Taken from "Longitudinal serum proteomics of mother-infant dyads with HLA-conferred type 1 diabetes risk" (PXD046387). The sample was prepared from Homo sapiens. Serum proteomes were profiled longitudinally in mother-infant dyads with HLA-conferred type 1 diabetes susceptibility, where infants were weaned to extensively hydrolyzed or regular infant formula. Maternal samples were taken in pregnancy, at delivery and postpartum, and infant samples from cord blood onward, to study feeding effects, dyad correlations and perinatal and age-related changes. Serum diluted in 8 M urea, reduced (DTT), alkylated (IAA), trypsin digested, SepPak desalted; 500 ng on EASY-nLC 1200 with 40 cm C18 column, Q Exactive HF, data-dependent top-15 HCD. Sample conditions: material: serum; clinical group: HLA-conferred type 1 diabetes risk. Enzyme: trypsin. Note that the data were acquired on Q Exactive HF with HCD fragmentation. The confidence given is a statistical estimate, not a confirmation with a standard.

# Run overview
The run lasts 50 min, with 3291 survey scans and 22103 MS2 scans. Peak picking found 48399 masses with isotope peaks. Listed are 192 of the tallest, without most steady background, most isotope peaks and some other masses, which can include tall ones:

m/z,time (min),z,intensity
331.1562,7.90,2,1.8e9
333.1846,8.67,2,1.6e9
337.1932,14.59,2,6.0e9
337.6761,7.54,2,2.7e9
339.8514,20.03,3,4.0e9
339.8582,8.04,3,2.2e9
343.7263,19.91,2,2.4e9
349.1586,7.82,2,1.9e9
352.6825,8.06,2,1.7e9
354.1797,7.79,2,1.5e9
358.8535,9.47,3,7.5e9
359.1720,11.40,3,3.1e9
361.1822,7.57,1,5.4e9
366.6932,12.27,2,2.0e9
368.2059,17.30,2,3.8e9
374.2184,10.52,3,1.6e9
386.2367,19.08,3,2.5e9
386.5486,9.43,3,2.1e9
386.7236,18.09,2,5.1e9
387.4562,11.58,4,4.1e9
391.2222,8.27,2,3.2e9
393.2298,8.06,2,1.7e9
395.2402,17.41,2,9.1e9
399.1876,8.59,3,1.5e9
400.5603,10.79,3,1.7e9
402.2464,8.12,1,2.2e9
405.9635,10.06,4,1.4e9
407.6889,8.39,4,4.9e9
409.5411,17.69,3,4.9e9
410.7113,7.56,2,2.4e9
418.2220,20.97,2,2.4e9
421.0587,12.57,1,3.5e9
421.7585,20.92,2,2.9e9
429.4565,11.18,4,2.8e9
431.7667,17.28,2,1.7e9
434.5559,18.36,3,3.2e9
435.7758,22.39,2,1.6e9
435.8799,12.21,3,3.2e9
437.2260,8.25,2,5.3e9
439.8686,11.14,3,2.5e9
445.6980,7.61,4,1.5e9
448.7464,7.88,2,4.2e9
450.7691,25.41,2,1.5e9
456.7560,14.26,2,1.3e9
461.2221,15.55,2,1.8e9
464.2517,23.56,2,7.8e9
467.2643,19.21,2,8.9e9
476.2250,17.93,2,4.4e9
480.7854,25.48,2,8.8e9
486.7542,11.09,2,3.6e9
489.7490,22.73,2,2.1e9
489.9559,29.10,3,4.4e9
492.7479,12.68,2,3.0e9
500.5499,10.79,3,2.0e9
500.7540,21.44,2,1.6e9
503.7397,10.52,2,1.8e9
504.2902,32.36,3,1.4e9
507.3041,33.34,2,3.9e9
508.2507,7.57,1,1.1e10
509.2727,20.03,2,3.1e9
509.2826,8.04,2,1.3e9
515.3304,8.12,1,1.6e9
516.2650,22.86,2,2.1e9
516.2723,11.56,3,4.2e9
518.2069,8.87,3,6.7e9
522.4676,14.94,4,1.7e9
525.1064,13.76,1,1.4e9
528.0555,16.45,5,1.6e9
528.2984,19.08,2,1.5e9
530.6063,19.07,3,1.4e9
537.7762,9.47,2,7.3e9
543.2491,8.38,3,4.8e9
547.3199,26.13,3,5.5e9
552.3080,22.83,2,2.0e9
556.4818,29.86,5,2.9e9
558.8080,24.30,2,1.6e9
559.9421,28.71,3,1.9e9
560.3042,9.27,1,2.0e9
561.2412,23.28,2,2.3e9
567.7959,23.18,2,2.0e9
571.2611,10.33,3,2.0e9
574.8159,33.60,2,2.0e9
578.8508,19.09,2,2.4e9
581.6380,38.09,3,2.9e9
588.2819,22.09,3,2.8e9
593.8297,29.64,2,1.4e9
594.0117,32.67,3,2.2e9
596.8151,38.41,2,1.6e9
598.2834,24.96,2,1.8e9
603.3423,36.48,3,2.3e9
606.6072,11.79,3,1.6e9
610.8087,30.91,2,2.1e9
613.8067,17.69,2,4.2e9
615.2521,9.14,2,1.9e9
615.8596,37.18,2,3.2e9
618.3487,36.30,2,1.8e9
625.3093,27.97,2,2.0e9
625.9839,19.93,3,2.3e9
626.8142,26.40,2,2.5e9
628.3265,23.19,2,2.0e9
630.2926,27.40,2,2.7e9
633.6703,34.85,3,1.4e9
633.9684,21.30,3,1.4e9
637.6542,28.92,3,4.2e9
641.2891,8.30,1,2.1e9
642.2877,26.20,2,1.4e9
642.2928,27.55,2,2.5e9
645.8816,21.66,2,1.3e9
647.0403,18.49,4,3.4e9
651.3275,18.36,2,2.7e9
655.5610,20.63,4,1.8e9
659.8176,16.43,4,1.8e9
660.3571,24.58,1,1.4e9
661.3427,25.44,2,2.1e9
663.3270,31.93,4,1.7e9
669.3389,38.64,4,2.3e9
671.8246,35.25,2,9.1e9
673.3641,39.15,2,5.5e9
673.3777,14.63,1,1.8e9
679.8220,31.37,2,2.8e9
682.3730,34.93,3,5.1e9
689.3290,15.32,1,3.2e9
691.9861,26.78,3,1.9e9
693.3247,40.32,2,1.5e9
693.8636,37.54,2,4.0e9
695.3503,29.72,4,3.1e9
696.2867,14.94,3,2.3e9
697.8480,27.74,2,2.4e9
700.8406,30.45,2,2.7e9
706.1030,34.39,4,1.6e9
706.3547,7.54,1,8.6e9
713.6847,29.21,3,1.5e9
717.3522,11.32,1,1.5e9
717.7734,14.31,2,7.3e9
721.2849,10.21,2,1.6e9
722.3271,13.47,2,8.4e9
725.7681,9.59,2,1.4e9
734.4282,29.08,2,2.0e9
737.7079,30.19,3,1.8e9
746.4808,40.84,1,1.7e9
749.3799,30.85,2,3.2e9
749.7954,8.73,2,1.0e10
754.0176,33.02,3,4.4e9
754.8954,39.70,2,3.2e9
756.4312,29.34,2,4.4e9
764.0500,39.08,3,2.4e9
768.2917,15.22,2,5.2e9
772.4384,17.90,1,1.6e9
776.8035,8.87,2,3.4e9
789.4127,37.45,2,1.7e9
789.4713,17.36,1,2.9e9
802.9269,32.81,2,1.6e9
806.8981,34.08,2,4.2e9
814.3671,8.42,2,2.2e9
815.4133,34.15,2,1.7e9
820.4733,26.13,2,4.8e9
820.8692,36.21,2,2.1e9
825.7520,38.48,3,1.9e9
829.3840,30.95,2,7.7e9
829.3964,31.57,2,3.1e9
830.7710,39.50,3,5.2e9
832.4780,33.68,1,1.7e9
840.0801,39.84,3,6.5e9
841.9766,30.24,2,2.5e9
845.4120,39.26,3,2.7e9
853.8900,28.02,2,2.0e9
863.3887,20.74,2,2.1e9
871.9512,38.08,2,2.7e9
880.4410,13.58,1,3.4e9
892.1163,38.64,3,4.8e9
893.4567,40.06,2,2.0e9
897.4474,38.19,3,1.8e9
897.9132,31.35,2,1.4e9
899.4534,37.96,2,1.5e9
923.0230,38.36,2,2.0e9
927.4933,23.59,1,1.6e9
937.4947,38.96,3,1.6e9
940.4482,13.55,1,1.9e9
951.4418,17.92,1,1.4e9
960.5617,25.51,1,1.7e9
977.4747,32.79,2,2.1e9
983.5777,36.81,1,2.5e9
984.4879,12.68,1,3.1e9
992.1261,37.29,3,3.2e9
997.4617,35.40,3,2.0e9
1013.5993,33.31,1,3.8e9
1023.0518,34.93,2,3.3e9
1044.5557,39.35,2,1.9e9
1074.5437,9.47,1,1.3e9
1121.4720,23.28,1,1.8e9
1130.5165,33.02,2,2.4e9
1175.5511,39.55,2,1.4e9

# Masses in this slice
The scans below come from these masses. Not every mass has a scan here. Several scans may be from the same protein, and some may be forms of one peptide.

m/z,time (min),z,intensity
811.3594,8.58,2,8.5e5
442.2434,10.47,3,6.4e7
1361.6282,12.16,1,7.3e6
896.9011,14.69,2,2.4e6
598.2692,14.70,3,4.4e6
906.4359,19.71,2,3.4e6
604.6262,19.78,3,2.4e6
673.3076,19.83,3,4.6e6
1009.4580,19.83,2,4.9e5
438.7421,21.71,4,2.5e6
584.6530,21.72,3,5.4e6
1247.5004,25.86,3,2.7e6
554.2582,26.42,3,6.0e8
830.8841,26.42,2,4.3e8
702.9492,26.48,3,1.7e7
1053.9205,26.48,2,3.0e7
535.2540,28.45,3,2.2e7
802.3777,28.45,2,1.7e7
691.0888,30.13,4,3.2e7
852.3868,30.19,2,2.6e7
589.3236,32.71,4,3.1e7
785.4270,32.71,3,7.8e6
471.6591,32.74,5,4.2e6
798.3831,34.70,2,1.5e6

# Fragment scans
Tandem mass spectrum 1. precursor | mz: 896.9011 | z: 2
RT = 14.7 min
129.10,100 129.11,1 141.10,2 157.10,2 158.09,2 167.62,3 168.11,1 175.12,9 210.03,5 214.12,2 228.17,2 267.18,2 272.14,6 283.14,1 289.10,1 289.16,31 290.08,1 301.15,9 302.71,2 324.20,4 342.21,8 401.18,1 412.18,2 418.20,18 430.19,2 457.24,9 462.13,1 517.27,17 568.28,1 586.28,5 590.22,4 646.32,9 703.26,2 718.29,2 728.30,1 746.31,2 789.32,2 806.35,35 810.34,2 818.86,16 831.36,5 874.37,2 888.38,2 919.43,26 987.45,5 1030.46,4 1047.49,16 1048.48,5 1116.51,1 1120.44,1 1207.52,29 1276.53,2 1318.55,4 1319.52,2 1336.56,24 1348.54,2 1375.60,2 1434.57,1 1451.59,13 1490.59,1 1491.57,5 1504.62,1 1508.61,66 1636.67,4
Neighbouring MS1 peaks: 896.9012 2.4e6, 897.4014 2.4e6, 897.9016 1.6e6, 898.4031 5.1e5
Sequence: GVKGDEC[Carbamidomethyl]QLC[Carbamidomethyl]EVENR
Estimated probability: 99%
Annotated peaks: a2 at 129.10; imm(R) at 129.11; b2 at 157.10; y1-NH3 at 158.09; y1 at 175.12; internal VK at 228.17; b3-H2O at 267.18; y2-NH3 at 272.14; internal C[Carbamidomethyl]Q at 289.10; y2 at 289.16; internal EC[Carbamidomethyl] at 290.08; internal KGD at 301.15; b4-H2O at 324.20; b4 at 342.21; y3-NH3 at 401.18; y3 at 418.20; internal KGDE at 430.19; b5 at 457.24; internal GDEC[Carbamidomethyl] at 462.13; y4 at 517.27; b6-H2O at 568.28; b6 at 586.28; y5 at 646.32; b7-H2O at 728.30; b7 at 746.31; y6-NH3 at 789.32; y6 at 806.35; y13-NH3²⁺ at 810.34; y13²⁺ at 818.86; b8 at 874.37; p-NH3²⁺ at 888.38; y7 at 919.43; b9 at 987.45; y8-NH3 at 1030.46; y8 at 1047.49; y9 at 1207.52; b11 at 1276.53; y10-H2O at 1318.55; y10 at 1336.56; b12 at 1375.60; y11-NH3 at 1434.57; y11 at 1451.59; y12-H2O at 1490.59; y12-NH3 at 1491.57; y12 at 1508.61

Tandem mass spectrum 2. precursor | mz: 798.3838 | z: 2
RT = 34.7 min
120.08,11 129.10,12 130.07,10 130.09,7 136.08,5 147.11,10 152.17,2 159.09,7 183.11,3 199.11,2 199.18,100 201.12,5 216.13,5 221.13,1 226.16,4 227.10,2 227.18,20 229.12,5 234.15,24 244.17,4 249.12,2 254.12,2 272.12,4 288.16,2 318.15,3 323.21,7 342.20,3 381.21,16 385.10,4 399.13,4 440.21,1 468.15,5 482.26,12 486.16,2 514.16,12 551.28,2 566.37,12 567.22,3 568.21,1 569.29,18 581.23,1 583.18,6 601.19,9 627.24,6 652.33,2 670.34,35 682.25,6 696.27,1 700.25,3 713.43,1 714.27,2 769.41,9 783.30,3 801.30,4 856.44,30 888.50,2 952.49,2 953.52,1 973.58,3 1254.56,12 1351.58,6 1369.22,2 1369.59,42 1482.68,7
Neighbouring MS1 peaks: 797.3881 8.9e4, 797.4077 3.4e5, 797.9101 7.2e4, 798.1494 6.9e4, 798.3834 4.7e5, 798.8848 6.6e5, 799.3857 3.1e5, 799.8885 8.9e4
Sequence: LLDN[Ammonia-loss]WDSVTSTFSK
Estimated probability: 70%
Annotated peaks: imm(F) at 120.08; y1-H2O at 129.10; y1-NH3 at 130.09; y1 at 147.11; imm(W) at 159.09; internal VT-H2O at 183.11; a2 at 199.18; internal VT at 201.12; y2-H2O at 216.13; internal TF-CO at 221.13; b2 at 227.18; internal LD at 229.12; y2 at 234.15; internal TF at 249.12; internal SVT at 288.16; b3 at 342.20; y3 at 381.21; internal DN[Ammonia-loss]W at 399.13; y4 at 482.26; internal DN[Ammonia-loss]WD at 514.16; y5-H2O at 551.28; y5 at 569.29; y6-H2O at 652.33; y6 at 670.34; y7 at 769.41; y8 at 856.44; y11 at 1254.56; y12-H2O at 1351.58; y12 at 1369.59; y13 at 1482.68

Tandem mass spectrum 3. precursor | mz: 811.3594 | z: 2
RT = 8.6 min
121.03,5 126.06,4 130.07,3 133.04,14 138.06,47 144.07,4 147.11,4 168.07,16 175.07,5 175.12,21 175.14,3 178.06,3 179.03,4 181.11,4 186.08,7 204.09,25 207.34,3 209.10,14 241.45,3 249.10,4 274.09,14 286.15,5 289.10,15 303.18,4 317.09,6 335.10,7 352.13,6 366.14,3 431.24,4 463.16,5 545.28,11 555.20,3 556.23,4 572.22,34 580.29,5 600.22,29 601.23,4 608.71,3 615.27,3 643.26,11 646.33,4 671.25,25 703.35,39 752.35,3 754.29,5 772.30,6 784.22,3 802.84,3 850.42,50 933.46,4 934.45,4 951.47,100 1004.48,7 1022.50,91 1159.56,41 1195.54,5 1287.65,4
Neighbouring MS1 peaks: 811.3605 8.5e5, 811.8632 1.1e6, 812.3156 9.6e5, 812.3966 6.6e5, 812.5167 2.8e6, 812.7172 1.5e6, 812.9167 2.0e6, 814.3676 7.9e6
Sequence: SSC[Carbamidomethyl]QHATFGTNGAQR
Estimated probability: 99%
Annotated peaks: imm(C(cam)) at 133.04; b2 at 175.07; y1 at 175.12; internal HA-CO at 181.11; internal HA at 209.10; y2-NH3 at 286.15; internal C[Carbamidomethyl]Q at 289.10; y2 at 303.18; b3-H2O at 317.09; b3 at 335.10; y4 at 431.24; b4 at 463.16; y5 at 545.28; a5 at 572.22; y11²⁺ at 580.29; b5 at 600.22; y6 at 646.33; b6 at 671.25; y7 at 703.35; b7-H2O at 754.29; b7 at 772.30; p-NH3²⁺ at 802.84; y8 at 850.42; y9-H2O at 933.46; y9-NH3 at 934.45; y9 at 951.47; y10-H2O at 1004.48; y10 at 1022.50; y11 at 1159.56

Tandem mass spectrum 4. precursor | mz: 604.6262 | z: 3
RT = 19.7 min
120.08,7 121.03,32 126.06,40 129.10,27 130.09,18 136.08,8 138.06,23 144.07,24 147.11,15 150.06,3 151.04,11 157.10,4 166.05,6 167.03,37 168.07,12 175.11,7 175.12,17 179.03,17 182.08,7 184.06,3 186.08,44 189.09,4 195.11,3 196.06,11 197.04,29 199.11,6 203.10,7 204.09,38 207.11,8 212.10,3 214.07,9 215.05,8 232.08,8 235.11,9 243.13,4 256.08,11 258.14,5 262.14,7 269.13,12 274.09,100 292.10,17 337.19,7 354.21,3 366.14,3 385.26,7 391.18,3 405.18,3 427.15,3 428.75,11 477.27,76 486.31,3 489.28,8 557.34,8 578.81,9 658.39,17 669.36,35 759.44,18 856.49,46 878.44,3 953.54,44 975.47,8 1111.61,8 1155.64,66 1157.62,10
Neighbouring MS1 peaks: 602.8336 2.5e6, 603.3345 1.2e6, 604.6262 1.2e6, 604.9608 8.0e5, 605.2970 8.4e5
Sequence: TTPPTTATPIR + O-linked sugar of composition HexNAc1Hex1NeuAc1 (+656.228 Da) (site open)
Estimated probability: 90%
Annotated peaks: HexNAc fragment at 138.06; HexNAc fragment at 144.07; HexNAc-2H2O at 168.07; a2 at 175.11; y1 at 175.12; HexNAc-H2O at 186.08; internal PP at 195.11; internal TP at 199.11; b2 at 203.10; HexNAc at 204.09; NeuAc-H2O at 274.09; NeuAc at 292.10; HexHexNAc at 366.14; y3 at 385.26; y8²⁺ at 428.75; y9²⁺ at 477.27; y4 at 486.31; y5 at 557.34; y6 at 658.39; y7 at 759.44; y8 at 856.49; y9 at 953.54; Y0 at 1155.64

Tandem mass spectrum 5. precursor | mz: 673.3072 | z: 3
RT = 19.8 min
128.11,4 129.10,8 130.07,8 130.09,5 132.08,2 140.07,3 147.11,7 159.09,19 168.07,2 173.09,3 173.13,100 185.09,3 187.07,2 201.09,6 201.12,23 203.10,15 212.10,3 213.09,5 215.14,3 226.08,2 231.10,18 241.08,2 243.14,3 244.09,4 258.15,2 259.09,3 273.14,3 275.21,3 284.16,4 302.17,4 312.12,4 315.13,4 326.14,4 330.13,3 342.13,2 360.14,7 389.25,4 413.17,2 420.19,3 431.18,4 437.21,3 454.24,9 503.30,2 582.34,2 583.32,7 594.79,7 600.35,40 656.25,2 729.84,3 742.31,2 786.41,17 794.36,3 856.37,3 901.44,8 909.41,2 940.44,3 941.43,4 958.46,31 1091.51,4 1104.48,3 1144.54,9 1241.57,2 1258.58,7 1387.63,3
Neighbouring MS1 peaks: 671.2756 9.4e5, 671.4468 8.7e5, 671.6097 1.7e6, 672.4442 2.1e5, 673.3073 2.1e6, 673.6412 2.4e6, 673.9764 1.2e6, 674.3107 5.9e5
Sequence: SLTEEAENWGDGEPNNKK
Estimated probability: 99%
Annotated peaks: y1-H2O at 129.10; y1-NH3 at 130.09; y1 at 147.11; imm(W) at 159.09; internal EA-CO at 173.09; a2 at 173.13; internal GE at 187.07; internal EA at 201.09; b2 at 201.12; internal TE-CO at 203.10; internal PN at 212.10; internal TE-H2O at 213.09; internal LT at 215.14; internal EN-H2O at 226.08; internal TE at 231.10; internal EE-H2O at 241.08; internal NK at 243.14; internal EN at 244.09; internal EE at 259.09; y2 at 275.21; b3-H2O at 284.16; b3 at 302.17; internal EEA-H2O at 312.12; internal AEN at 315.13; internal PNN at 326.14; internal EEA at 330.13; internal TEE-H2O at 342.13; internal TEE at 360.14; y3 at 389.25; internal TEEA at 431.18; internal PNNK at 454.24; y4 at 503.30; y5-NH3 at 583.32; y5 at 600.35; y13²⁺ at 729.84; y7 at 786.41; y14²⁺ at 794.36; b8-H2O at 856.37; y8 at 901.44; y16²⁺ at 909.41; y9-H2O at 940.44; y9-NH3 at 941.43; y9 at 958.46; y10 at 1144.54; y11-NH3 at 1241.57; y11 at 1258.58; y12 at 1387.63

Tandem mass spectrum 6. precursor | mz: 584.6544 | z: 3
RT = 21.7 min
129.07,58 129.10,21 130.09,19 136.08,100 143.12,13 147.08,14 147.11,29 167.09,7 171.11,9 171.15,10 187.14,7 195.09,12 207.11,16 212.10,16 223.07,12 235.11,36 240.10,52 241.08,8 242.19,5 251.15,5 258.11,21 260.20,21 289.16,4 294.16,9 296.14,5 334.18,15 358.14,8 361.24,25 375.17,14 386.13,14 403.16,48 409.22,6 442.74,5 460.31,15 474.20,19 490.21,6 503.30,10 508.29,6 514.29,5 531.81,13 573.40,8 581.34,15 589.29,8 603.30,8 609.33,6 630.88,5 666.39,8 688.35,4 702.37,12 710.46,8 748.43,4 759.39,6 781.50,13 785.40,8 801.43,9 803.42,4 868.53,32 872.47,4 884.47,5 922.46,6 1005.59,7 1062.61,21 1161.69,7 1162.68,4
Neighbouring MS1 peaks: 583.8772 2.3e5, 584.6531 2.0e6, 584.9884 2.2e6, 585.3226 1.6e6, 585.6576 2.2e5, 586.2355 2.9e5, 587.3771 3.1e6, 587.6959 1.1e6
Sequence: EQYAVVGHSAHIVTLK
Estimated probability: 99%
Annotated peaks: y1-H2O at 129.10; y1-NH3 at 130.09; imm(Y) at 136.08; internal AV-CO at 143.12; y1 at 147.11; internal GH-CO at 167.09; internal AV at 171.11; internal GH at 195.09; internal YA-CO at 207.11; internal YA at 235.11; b2-H2O at 240.10; y2-H2O at 242.19; internal HI at 251.15; b2 at 258.11; y2 at 260.20; internal VGH at 294.16; internal HSA at 296.14; internal YAV at 334.18; y3 at 361.24; b3-H2O at 403.16; internal SAHI at 409.22; y4 at 460.31; b4-H2O at 474.20; y9²⁺ at 503.30; y10²⁺ at 531.81; y5 at 573.40; y11²⁺ at 581.34; y12²⁺ at 630.88; y13²⁺ at 666.39; y6 at 710.46; y7 at 781.50; b15²⁺ at 803.42; y8 at 868.53; y9 at 1005.59; y10 at 1062.61; y11 at 1161.69

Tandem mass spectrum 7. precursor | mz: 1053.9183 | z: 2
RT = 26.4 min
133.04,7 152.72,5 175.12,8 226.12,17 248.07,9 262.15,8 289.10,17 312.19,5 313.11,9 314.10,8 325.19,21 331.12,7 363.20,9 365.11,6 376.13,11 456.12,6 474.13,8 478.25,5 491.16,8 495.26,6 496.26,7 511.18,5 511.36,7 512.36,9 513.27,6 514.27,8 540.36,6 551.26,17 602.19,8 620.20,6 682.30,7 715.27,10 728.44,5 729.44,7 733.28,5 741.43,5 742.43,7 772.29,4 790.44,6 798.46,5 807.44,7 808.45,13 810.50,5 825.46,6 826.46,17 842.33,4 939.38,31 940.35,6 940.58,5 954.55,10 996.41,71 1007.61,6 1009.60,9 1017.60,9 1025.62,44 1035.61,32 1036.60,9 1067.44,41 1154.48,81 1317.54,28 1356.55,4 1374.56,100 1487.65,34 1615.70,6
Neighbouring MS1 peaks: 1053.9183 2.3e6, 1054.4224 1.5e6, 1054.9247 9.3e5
Sequence: EDSC[Carbamidomethyl]QLGYSAGPC[Carbamidomethyl]MGMTSR
Estimated probability: 99%
Annotated peaks: imm(C(cam)) at 133.04; y1 at 175.12; internal AGP at 226.12; internal SC[Carbamidomethyl] at 248.07; y2 at 262.15; internal C[Carbamidomethyl]Q at 289.10; b3-H2O at 314.10; y3 at 363.20; internal SC[Carbamidomethyl]Q at 376.13; b4-H2O at 474.13; internal DSC[Carbamidomethyl]Q at 491.16; y5 at 551.26; b5-H2O at 602.19; b5 at 620.20; y6 at 682.30; b6-H2O at 715.27; b6 at 733.28; b7-H2O at 772.29; y7 at 842.33; y8 at 939.38; y9 at 996.41; y10 at 1067.44; y11 at 1154.48; y12 at 1317.54; y13-H2O at 1356.55; y13 at 1374.56; y14 at 1487.65; y15 at 1615.70

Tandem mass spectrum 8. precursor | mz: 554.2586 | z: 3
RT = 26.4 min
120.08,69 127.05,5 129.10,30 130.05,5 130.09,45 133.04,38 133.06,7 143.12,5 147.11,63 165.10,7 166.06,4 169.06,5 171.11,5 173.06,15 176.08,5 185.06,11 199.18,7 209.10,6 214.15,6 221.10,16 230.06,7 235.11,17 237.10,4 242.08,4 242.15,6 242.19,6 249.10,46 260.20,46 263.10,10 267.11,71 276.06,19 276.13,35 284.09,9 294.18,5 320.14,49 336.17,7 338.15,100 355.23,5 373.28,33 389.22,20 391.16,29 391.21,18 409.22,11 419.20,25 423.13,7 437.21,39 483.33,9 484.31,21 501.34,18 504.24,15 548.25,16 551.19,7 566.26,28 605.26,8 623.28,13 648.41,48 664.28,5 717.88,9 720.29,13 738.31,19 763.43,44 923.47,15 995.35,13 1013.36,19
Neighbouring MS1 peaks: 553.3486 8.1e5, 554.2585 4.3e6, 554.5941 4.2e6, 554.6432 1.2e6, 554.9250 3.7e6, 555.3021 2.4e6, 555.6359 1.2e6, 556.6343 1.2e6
Sequence: EHAVEGDC[Carbamidomethyl]DFQLLK
Estimated probability: 99%
Annotated peaks: imm(F) at 120.08; y1-H2O at 129.10; y1-NH3 at 130.09; imm(C(cam)) at 133.04; internal AV-CO at 143.12; y1 at 147.11; internal AV at 171.11; internal GD at 173.06; internal HA at 209.10; internal QL-CO at 214.15; internal DF-CO at 235.11; internal QL at 242.15; y2-H2O at 242.19; b2-H2O at 249.10; y2 at 260.20; internal DF at 263.10; b2 at 267.11; internal DC[Carbamidomethyl] at 276.06; internal FQ at 276.13; b3-H2O at 320.14; b3 at 338.15; internal QLL at 355.23; y3 at 373.28; internal FQL at 389.22; internal DFQ at 391.16; a4 at 409.22; b4-H2O at 419.20; internal C[Carbamidomethyl]DF at 423.13; b4 at 437.21; y4-H2O at 483.33; y4-NH3 at 484.31; y4 at 501.34; internal DFQL at 504.24; internal C[Carbamidomethyl]DFQ at 551.19; b5 at 566.26; b6-H2O at 605.26; b6 at 623.28; y5 at 648.41; b7-H2O at 720.29; b7 at 738.31; y6 at 763.43; y7 at 923.47; b9-H2O at 995.35; b9 at 1013.36

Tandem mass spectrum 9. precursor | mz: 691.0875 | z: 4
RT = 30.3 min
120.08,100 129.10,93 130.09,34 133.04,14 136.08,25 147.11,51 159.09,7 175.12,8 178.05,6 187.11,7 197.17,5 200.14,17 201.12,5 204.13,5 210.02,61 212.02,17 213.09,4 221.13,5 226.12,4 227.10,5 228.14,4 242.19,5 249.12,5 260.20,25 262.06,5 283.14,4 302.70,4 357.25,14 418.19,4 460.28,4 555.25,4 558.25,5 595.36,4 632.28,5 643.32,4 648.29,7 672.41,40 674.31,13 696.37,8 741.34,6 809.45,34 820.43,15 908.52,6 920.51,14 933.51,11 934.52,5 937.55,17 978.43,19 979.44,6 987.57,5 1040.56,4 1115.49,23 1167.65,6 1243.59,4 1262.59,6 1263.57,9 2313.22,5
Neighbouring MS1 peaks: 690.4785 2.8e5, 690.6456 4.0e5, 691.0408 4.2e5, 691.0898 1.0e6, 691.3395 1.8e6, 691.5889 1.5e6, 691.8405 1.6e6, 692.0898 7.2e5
Sequence: none found

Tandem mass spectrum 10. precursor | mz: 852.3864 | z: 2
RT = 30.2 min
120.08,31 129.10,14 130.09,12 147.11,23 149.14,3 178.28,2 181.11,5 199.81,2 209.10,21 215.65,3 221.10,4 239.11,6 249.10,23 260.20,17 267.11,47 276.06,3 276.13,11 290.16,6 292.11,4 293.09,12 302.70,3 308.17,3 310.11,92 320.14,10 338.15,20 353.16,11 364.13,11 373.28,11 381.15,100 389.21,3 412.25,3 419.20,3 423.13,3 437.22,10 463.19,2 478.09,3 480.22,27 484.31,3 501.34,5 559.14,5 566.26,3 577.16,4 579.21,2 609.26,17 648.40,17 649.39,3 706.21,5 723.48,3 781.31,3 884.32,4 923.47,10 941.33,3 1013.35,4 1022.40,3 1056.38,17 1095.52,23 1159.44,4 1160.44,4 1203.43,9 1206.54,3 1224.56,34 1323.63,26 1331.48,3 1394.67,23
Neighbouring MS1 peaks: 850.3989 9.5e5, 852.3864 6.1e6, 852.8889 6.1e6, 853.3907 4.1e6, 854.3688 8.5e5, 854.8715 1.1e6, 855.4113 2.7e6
Relative to scan 8, this peptide measures about 43.00 Da heavier. The peaks in common include that scan's y1, y2, y3, y4, y5 and y7. Moved by the same mass: that scan's b2 to 310.11, b3 to 381.15, b4 to 480.22, b5 to 609.26, b7 to 781.31.
Sequence: [Carbamyl]-EHAVEGDC[Carbamidomethyl]DFQLLK
Estimated probability: 90%
Annotated peaks: imm(F) at 120.08; y1-H2O at 129.10; y1-NH3 at 130.09; y1 at 147.11; internal HA-CO at 181.11; internal HA at 209.10; y2 at 260.20; internal DC[Carbamidomethyl] at 276.06; internal FQ at 276.13; b2-H2O at 292.11; b2 at 310.11; a3 at 353.16; y3 at 373.28; b3 at 381.15; internal C[Carbamidomethyl]DF at 423.13; internal HAVE at 437.22; b4 at 480.22; y4-NH3 at 484.31; y4 at 501.34; b5 at 609.26; y5 at 648.40; b7 at 781.31; y7 at 923.47; b8 at 941.33; b9 at 1056.38; y9 at 1095.52; b10 at 1203.43; y10-H2O at 1206.54; y10 at 1224.56; y11 at 1323.63; b11 at 1331.48; y12 at 1394.67

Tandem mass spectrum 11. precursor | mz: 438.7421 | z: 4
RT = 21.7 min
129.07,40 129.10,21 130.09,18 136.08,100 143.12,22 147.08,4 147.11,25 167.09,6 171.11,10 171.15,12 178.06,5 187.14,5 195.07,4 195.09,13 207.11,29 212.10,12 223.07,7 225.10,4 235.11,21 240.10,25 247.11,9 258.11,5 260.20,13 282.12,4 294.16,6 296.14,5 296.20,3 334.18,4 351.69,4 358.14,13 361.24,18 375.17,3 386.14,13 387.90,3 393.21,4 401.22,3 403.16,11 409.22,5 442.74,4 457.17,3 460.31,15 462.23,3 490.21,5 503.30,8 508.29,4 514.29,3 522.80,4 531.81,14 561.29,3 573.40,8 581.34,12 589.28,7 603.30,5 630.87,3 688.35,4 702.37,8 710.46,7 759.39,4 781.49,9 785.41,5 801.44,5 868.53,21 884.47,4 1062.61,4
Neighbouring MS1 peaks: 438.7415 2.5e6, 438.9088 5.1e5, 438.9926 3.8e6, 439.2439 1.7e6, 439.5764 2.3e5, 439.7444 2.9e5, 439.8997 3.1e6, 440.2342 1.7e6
The same neutral mass as scan 6, at another charge and at about the same time. Recurring here: that scan's y6, y7, y8, y9²⁺, y10, y10²⁺, y11²⁺ and y12²⁺.
Sequence: EQYAVVGHSAHIVTLK
Estimated probability: 99%
Annotated peaks: y1-H2O at 129.10; y1-NH3 at 130.09; imm(Y) at 136.08; internal AV-CO at 143.12; y1 at 147.11; internal GH-CO at 167.09; internal AV at 171.11; internal GH at 195.09; internal YA-CO at 207.11; internal HS at 225.10; internal YA at 235.11; b2-H2O at 240.10; b2 at 258.11; y2 at 260.20; internal GHS at 282.12; internal VGH at 294.16; internal HSA at 296.14; internal YAV at 334.18; y3 at 361.24; y11³⁺ at 387.90; b3-H2O at 403.16; internal SAHI at 409.22; y4 at 460.31; y9²⁺ at 503.30; y10-H2O²⁺ at 522.80; y10²⁺ at 531.81; y5 at 573.40; y11²⁺ at 581.34; y12²⁺ at 630.87; y6 at 710.46; y7 at 781.49; y8 at 868.53; y10 at 1062.61

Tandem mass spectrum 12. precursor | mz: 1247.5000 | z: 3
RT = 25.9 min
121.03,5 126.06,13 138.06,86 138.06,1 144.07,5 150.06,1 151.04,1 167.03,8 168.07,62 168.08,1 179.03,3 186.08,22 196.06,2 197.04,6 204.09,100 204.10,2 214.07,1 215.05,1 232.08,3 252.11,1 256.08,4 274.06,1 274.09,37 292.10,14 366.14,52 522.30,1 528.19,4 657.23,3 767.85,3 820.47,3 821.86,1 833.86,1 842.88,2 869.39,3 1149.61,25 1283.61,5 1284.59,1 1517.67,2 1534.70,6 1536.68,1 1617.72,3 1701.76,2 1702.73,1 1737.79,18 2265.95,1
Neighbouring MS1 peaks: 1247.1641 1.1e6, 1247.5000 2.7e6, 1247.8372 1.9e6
Sequence: N[Glycan:HexNAc4Hex5NeuAc2]HSC[Carbamidomethyl]SEGQISIFR at M+1
Estimated probability: 90%
Annotated peaks: HexNAc fragment at 138.06; HexNAc fragment at 144.07; HexNAc-2H2O at 168.07; HexNAc-H2O at 186.08; HexNAc at 204.09; b2 at 252.11; NeuAc-H2O at 274.09; NeuAc at 292.10; HexHexNAc at 366.14; y4 at 522.30; Hex2HexNAc at 528.19; HexHexNAcNeuAc at 657.23; Y0²⁺ at 767.85; y7 at 820.47; Y1²⁺ at 869.39; y11 at 1283.61; Y0 at 1534.70; Y1 at 1737.79

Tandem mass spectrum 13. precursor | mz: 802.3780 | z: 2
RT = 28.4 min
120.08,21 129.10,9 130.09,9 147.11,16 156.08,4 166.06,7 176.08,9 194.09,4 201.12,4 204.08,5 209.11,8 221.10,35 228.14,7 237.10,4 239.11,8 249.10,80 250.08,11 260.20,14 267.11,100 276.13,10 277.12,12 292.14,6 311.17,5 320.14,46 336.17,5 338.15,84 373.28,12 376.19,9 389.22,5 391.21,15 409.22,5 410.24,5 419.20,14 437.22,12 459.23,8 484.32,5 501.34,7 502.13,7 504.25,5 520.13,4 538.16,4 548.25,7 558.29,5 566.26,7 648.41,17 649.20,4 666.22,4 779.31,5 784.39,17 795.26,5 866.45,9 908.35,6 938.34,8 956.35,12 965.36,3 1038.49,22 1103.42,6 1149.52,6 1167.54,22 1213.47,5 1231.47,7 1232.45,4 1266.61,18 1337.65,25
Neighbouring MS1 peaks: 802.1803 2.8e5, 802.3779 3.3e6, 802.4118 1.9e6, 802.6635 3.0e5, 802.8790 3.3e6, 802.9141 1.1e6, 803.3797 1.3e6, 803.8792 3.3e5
Relative to scan 8, the neutral mass is about 57.01 Da lighter. Recurring here: scan 8's b3, b4, b5, y1, y2, y3, y4 and y5. Shifted by that mass: that scan's b9 to 956.35, y7 to 866.45.
Sequence: EHAVEGDCDFQLLK
Estimated probability: 99%
Annotated peaks: imm(F) at 120.08; y1-H2O at 129.10; y1-NH3 at 130.09; y1 at 147.11; internal HA at 209.11; a2 at 239.11; b2-H2O at 249.10; y2 at 260.20; b2 at 267.11; internal FQ at 276.13; b3-H2O at 320.14; b3 at 338.15; y3 at 373.28; internal FQL at 389.22; a4 at 409.22; b4-H2O at 419.20; b4 at 437.22; y4-NH3 at 484.32; y4 at 501.34; internal DFQL at 504.25; b5-H2O at 548.25; b5 at 566.26; y5 at 648.41; y7 at 866.45; b9-H2O at 938.34; b9 at 956.35; y9 at 1038.49; b10 at 1103.42; y10-H2O at 1149.52; y10 at 1167.54; b11-H2O at 1213.47; b11 at 1231.47; y11 at 1266.61; y12 at 1337.65

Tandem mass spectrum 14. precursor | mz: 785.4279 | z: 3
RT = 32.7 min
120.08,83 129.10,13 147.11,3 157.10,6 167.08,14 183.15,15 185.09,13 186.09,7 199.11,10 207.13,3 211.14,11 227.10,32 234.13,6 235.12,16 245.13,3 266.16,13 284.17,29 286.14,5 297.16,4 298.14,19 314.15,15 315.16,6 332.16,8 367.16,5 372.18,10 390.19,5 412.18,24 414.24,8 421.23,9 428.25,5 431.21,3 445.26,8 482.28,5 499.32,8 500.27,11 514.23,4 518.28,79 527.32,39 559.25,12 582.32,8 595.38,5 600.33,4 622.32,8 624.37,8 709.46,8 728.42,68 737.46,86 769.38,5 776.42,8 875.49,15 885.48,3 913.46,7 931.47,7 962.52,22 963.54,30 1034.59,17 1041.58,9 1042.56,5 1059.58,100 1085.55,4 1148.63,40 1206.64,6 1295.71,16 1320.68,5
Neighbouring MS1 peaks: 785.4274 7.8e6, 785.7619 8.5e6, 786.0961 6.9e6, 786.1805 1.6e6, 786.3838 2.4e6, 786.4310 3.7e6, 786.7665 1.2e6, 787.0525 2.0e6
Sequence: KGEVLPLPEANFPSFPLPHHK
Estimated probability: 99%
Annotated peaks: imm(F) at 120.08; y1-H2O at 129.10; y1 at 147.11; internal PS-CO at 157.10; internal PS-H2O at 167.08; internal LP-CO at 183.15; internal PS at 185.09; internal AN at 186.09; b4-NH3²⁺ at 199.11; internal PH-CO at 207.13; internal LP at 211.14; internal PE at 227.10; internal PH at 235.12; internal FP at 245.13; y2-H2O at 266.16; y2 at 284.17; internal GEV at 286.14; b3-H2O at 297.16; b3-NH3 at 298.14; internal FPS-H2O at 314.15; b3 at 315.16; internal FPS at 332.16; internal PHH at 372.18; internal PEAN at 412.18; b4 at 414.24; y3 at 421.23; internal PLPH at 445.26; b9²⁺ at 482.28; a5 at 499.32; y4 at 518.28; b5 at 527.32; internal PEANF at 559.25; internal PLPHH at 582.32; internal PLPEAN at 622.32; b6 at 624.37; a7 at 709.46; y6 at 728.42; b7 at 737.46; y7 at 875.49; y8 at 962.52; b9 at 963.54; b10 at 1034.59; y9-H2O at 1041.58; y9-NH3 at 1042.56; y9 at 1059.58; b11 at 1148.63; y10 at 1206.64; b12 at 1295.71; y11 at 1320.68

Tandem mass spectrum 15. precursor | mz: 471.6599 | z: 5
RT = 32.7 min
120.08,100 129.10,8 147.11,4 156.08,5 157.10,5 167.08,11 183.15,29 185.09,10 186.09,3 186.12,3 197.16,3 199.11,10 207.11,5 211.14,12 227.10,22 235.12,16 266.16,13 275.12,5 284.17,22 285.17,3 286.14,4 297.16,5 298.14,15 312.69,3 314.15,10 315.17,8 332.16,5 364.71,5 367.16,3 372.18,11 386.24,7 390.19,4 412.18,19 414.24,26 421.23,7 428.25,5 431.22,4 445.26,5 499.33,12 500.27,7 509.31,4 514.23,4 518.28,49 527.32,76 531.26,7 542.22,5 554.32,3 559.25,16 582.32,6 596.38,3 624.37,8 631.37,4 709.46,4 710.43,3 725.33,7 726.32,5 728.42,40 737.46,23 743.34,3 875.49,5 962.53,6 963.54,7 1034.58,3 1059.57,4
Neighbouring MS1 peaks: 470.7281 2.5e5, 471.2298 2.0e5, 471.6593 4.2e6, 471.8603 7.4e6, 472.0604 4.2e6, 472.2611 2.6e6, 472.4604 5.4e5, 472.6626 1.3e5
Same neutral mass as scan 14, at another charge and at about the same time. The peaks in common include scan 14's y1, y2, y3, y4, y6, y7, y8 and y9.
Sequence: KGEVLPLPEANFPSFPLPHHK
Estimated probability: 99%
Annotated peaks: imm(F) at 120.08; y1-H2O at 129.10; y1 at 147.11; internal PS-CO at 157.10; internal PS-H2O at 167.08; internal LP-CO at 183.15; internal PS at 185.09; internal AN at 186.09; b2 at 186.12; b4-NH3²⁺ at 199.11; internal LP at 211.14; internal PE at 227.10; internal PH at 235.12; y2-H2O at 266.16; internal HH at 275.12; y2 at 284.17; b3-H2O at 297.16; b3-NH3 at 298.14; b6²⁺ at 312.69; internal FPS-H2O at 314.15; b3 at 315.17; internal FPS at 332.16; y6²⁺ at 364.71; internal PHH at 372.18; a4 at 386.24; internal PEAN at 412.18; b4 at 414.24; y3 at 421.23; internal PLPH at 445.26; a5 at 499.33; b5-H2O at 509.31; y4 at 518.28; b5 at 527.32; internal PEANF at 559.25; internal PLPHH at 582.32; a6 at 596.38; b6 at 624.37; y5 at 631.37; a7 at 709.46; y6 at 728.42; b7 at 737.46; y7 at 875.49; y8 at 962.53; b10 at 1034.58; y9 at 1059.57

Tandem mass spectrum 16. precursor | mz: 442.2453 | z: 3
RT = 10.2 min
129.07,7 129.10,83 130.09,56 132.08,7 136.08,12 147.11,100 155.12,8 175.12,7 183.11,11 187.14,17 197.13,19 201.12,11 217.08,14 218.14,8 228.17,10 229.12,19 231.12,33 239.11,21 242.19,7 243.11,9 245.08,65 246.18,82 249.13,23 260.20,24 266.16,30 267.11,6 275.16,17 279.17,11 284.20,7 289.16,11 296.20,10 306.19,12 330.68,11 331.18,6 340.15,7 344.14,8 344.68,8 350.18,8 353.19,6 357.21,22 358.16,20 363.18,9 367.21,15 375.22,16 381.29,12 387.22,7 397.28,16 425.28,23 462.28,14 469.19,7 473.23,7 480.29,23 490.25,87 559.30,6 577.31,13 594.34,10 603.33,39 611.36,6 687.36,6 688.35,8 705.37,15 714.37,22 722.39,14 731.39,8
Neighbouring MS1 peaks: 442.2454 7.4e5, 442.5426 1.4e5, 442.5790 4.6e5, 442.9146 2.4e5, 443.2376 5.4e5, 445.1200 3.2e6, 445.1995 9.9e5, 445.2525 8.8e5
Sequence: KHTLNQIDEVK
Estimated probability: 99%
Annotated peaks: y1-H2O at 129.10; y1-NH3 at 130.09; y1 at 147.11; internal ID-CO at 201.12; internal DE-CO at 217.08; y2-H2O at 228.17; internal ID at 229.12; internal HT at 239.11; internal NQ at 243.11; internal DE at 245.08; y2 at 246.18; b2-NH3 at 249.13; b2 at 266.16; b5-NH3²⁺ at 289.16; internal IDE-H2O at 340.15; internal DEV at 344.14; b3-NH3 at 350.18; b6-NH3²⁺ at 353.19; y3-H2O at 357.21; internal IDE at 358.16; b3 at 367.21; y3 at 375.22; b4-H2O at 462.28; y4-NH3 at 473.23; b4 at 480.29; y4 at 490.25; b5-NH3 at 577.31; b5 at 594.34; y5 at 603.33; b6-NH3 at 705.37; y6-NH3 at 714.37; b6 at 722.39; y6 at 731.39

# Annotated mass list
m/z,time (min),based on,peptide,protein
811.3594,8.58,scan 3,SSC[Carbamidomethyl]QHATFGTNGAQR,HRG
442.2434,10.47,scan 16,KHTLNQIDEVK,AHSG
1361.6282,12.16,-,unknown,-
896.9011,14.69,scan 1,GVKGDEC[Carbamidomethyl]QLC[Carbamidomethyl]EVENR,ATRN
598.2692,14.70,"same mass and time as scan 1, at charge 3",GVKGDEC[Carbamidomethyl]QLC[Carbamidomethyl]EVENR,ATRN
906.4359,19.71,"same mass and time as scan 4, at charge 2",TTPPTTATPIR with O-linked sugar of composition HexNAc1Hex1NeuAc1 (+656.228 Da); the site is not settled,FN1
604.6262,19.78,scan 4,TTPPTTATPIR + O-linked sugar of composition HexNAc1Hex1NeuAc1 (+656.228 Da) (site open),FN1
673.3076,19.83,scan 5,SLTEEAENWGDGEPNNKK,SELL
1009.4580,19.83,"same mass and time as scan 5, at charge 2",SLTEEAENWGDGEPNNKK,SELL
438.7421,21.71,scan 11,EQYAVVGHSAHIVTLK,ATRN
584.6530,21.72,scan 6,EQYAVVGHSAHIVTLK,ATRN
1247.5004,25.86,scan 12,N[Glycan:HexNAc4Hex5NeuAc2]HSC[Carbamidomethyl]SEGQISIFR at M+1,ATRN
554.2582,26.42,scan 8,EHAVEGDC[Carbamidomethyl]DFQLLK,AHSG
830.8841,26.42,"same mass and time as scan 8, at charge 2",EHAVEGDC[Carbamidomethyl]DFQLLK,AHSG
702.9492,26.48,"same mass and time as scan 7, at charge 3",EDSC[Carbamidomethyl]QLGYSAGPC[Carbamidomethyl]MGMTSR,AMBP
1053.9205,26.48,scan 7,EDSC[Carbamidomethyl]QLGYSAGPC[Carbamidomethyl]MGMTSR,AMBP
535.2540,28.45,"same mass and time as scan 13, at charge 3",EHAVEGDCDFQLLK,AHSG
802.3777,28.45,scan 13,EHAVEGDCDFQLLK,AHSG
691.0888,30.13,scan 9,unknown,-
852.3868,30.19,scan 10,[Carbamyl]-EHAVEGDC[Carbamidomethyl]DFQLLK,AHSG
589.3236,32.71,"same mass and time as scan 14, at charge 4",KGEVLPLPEANFPSFPLPHHK,HRG
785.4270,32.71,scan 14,KGEVLPLPEANFPSFPLPHHK,HRG
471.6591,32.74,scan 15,KGEVLPLPEANFPSFPLPHHK,HRG
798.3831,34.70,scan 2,LLDN[Ammonia-loss]WDSVTSTFSK (uncertain),"APOA1, if the peptide is right"

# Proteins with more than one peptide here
- Scans 1, 6, 11 and 12: 3 peptides of Attractin (ATRN, O75882). These scans cover residues 440-455, 731-743 and 1131-1145 of its 1429 residues.
- Scans 3, 14 and 15: 2 peptides of Histidine-rich glycoprotein (HRG, P04196). These scans cover residues 325-339 and 466-486 of its 525 residues.
- Scans 8, 10, 13 and 16: 2 peptides of Alpha-2-HS-glycoprotein (AHSG, P02765). These scans cover residues 57-67 and 107-120 of its 367 residues.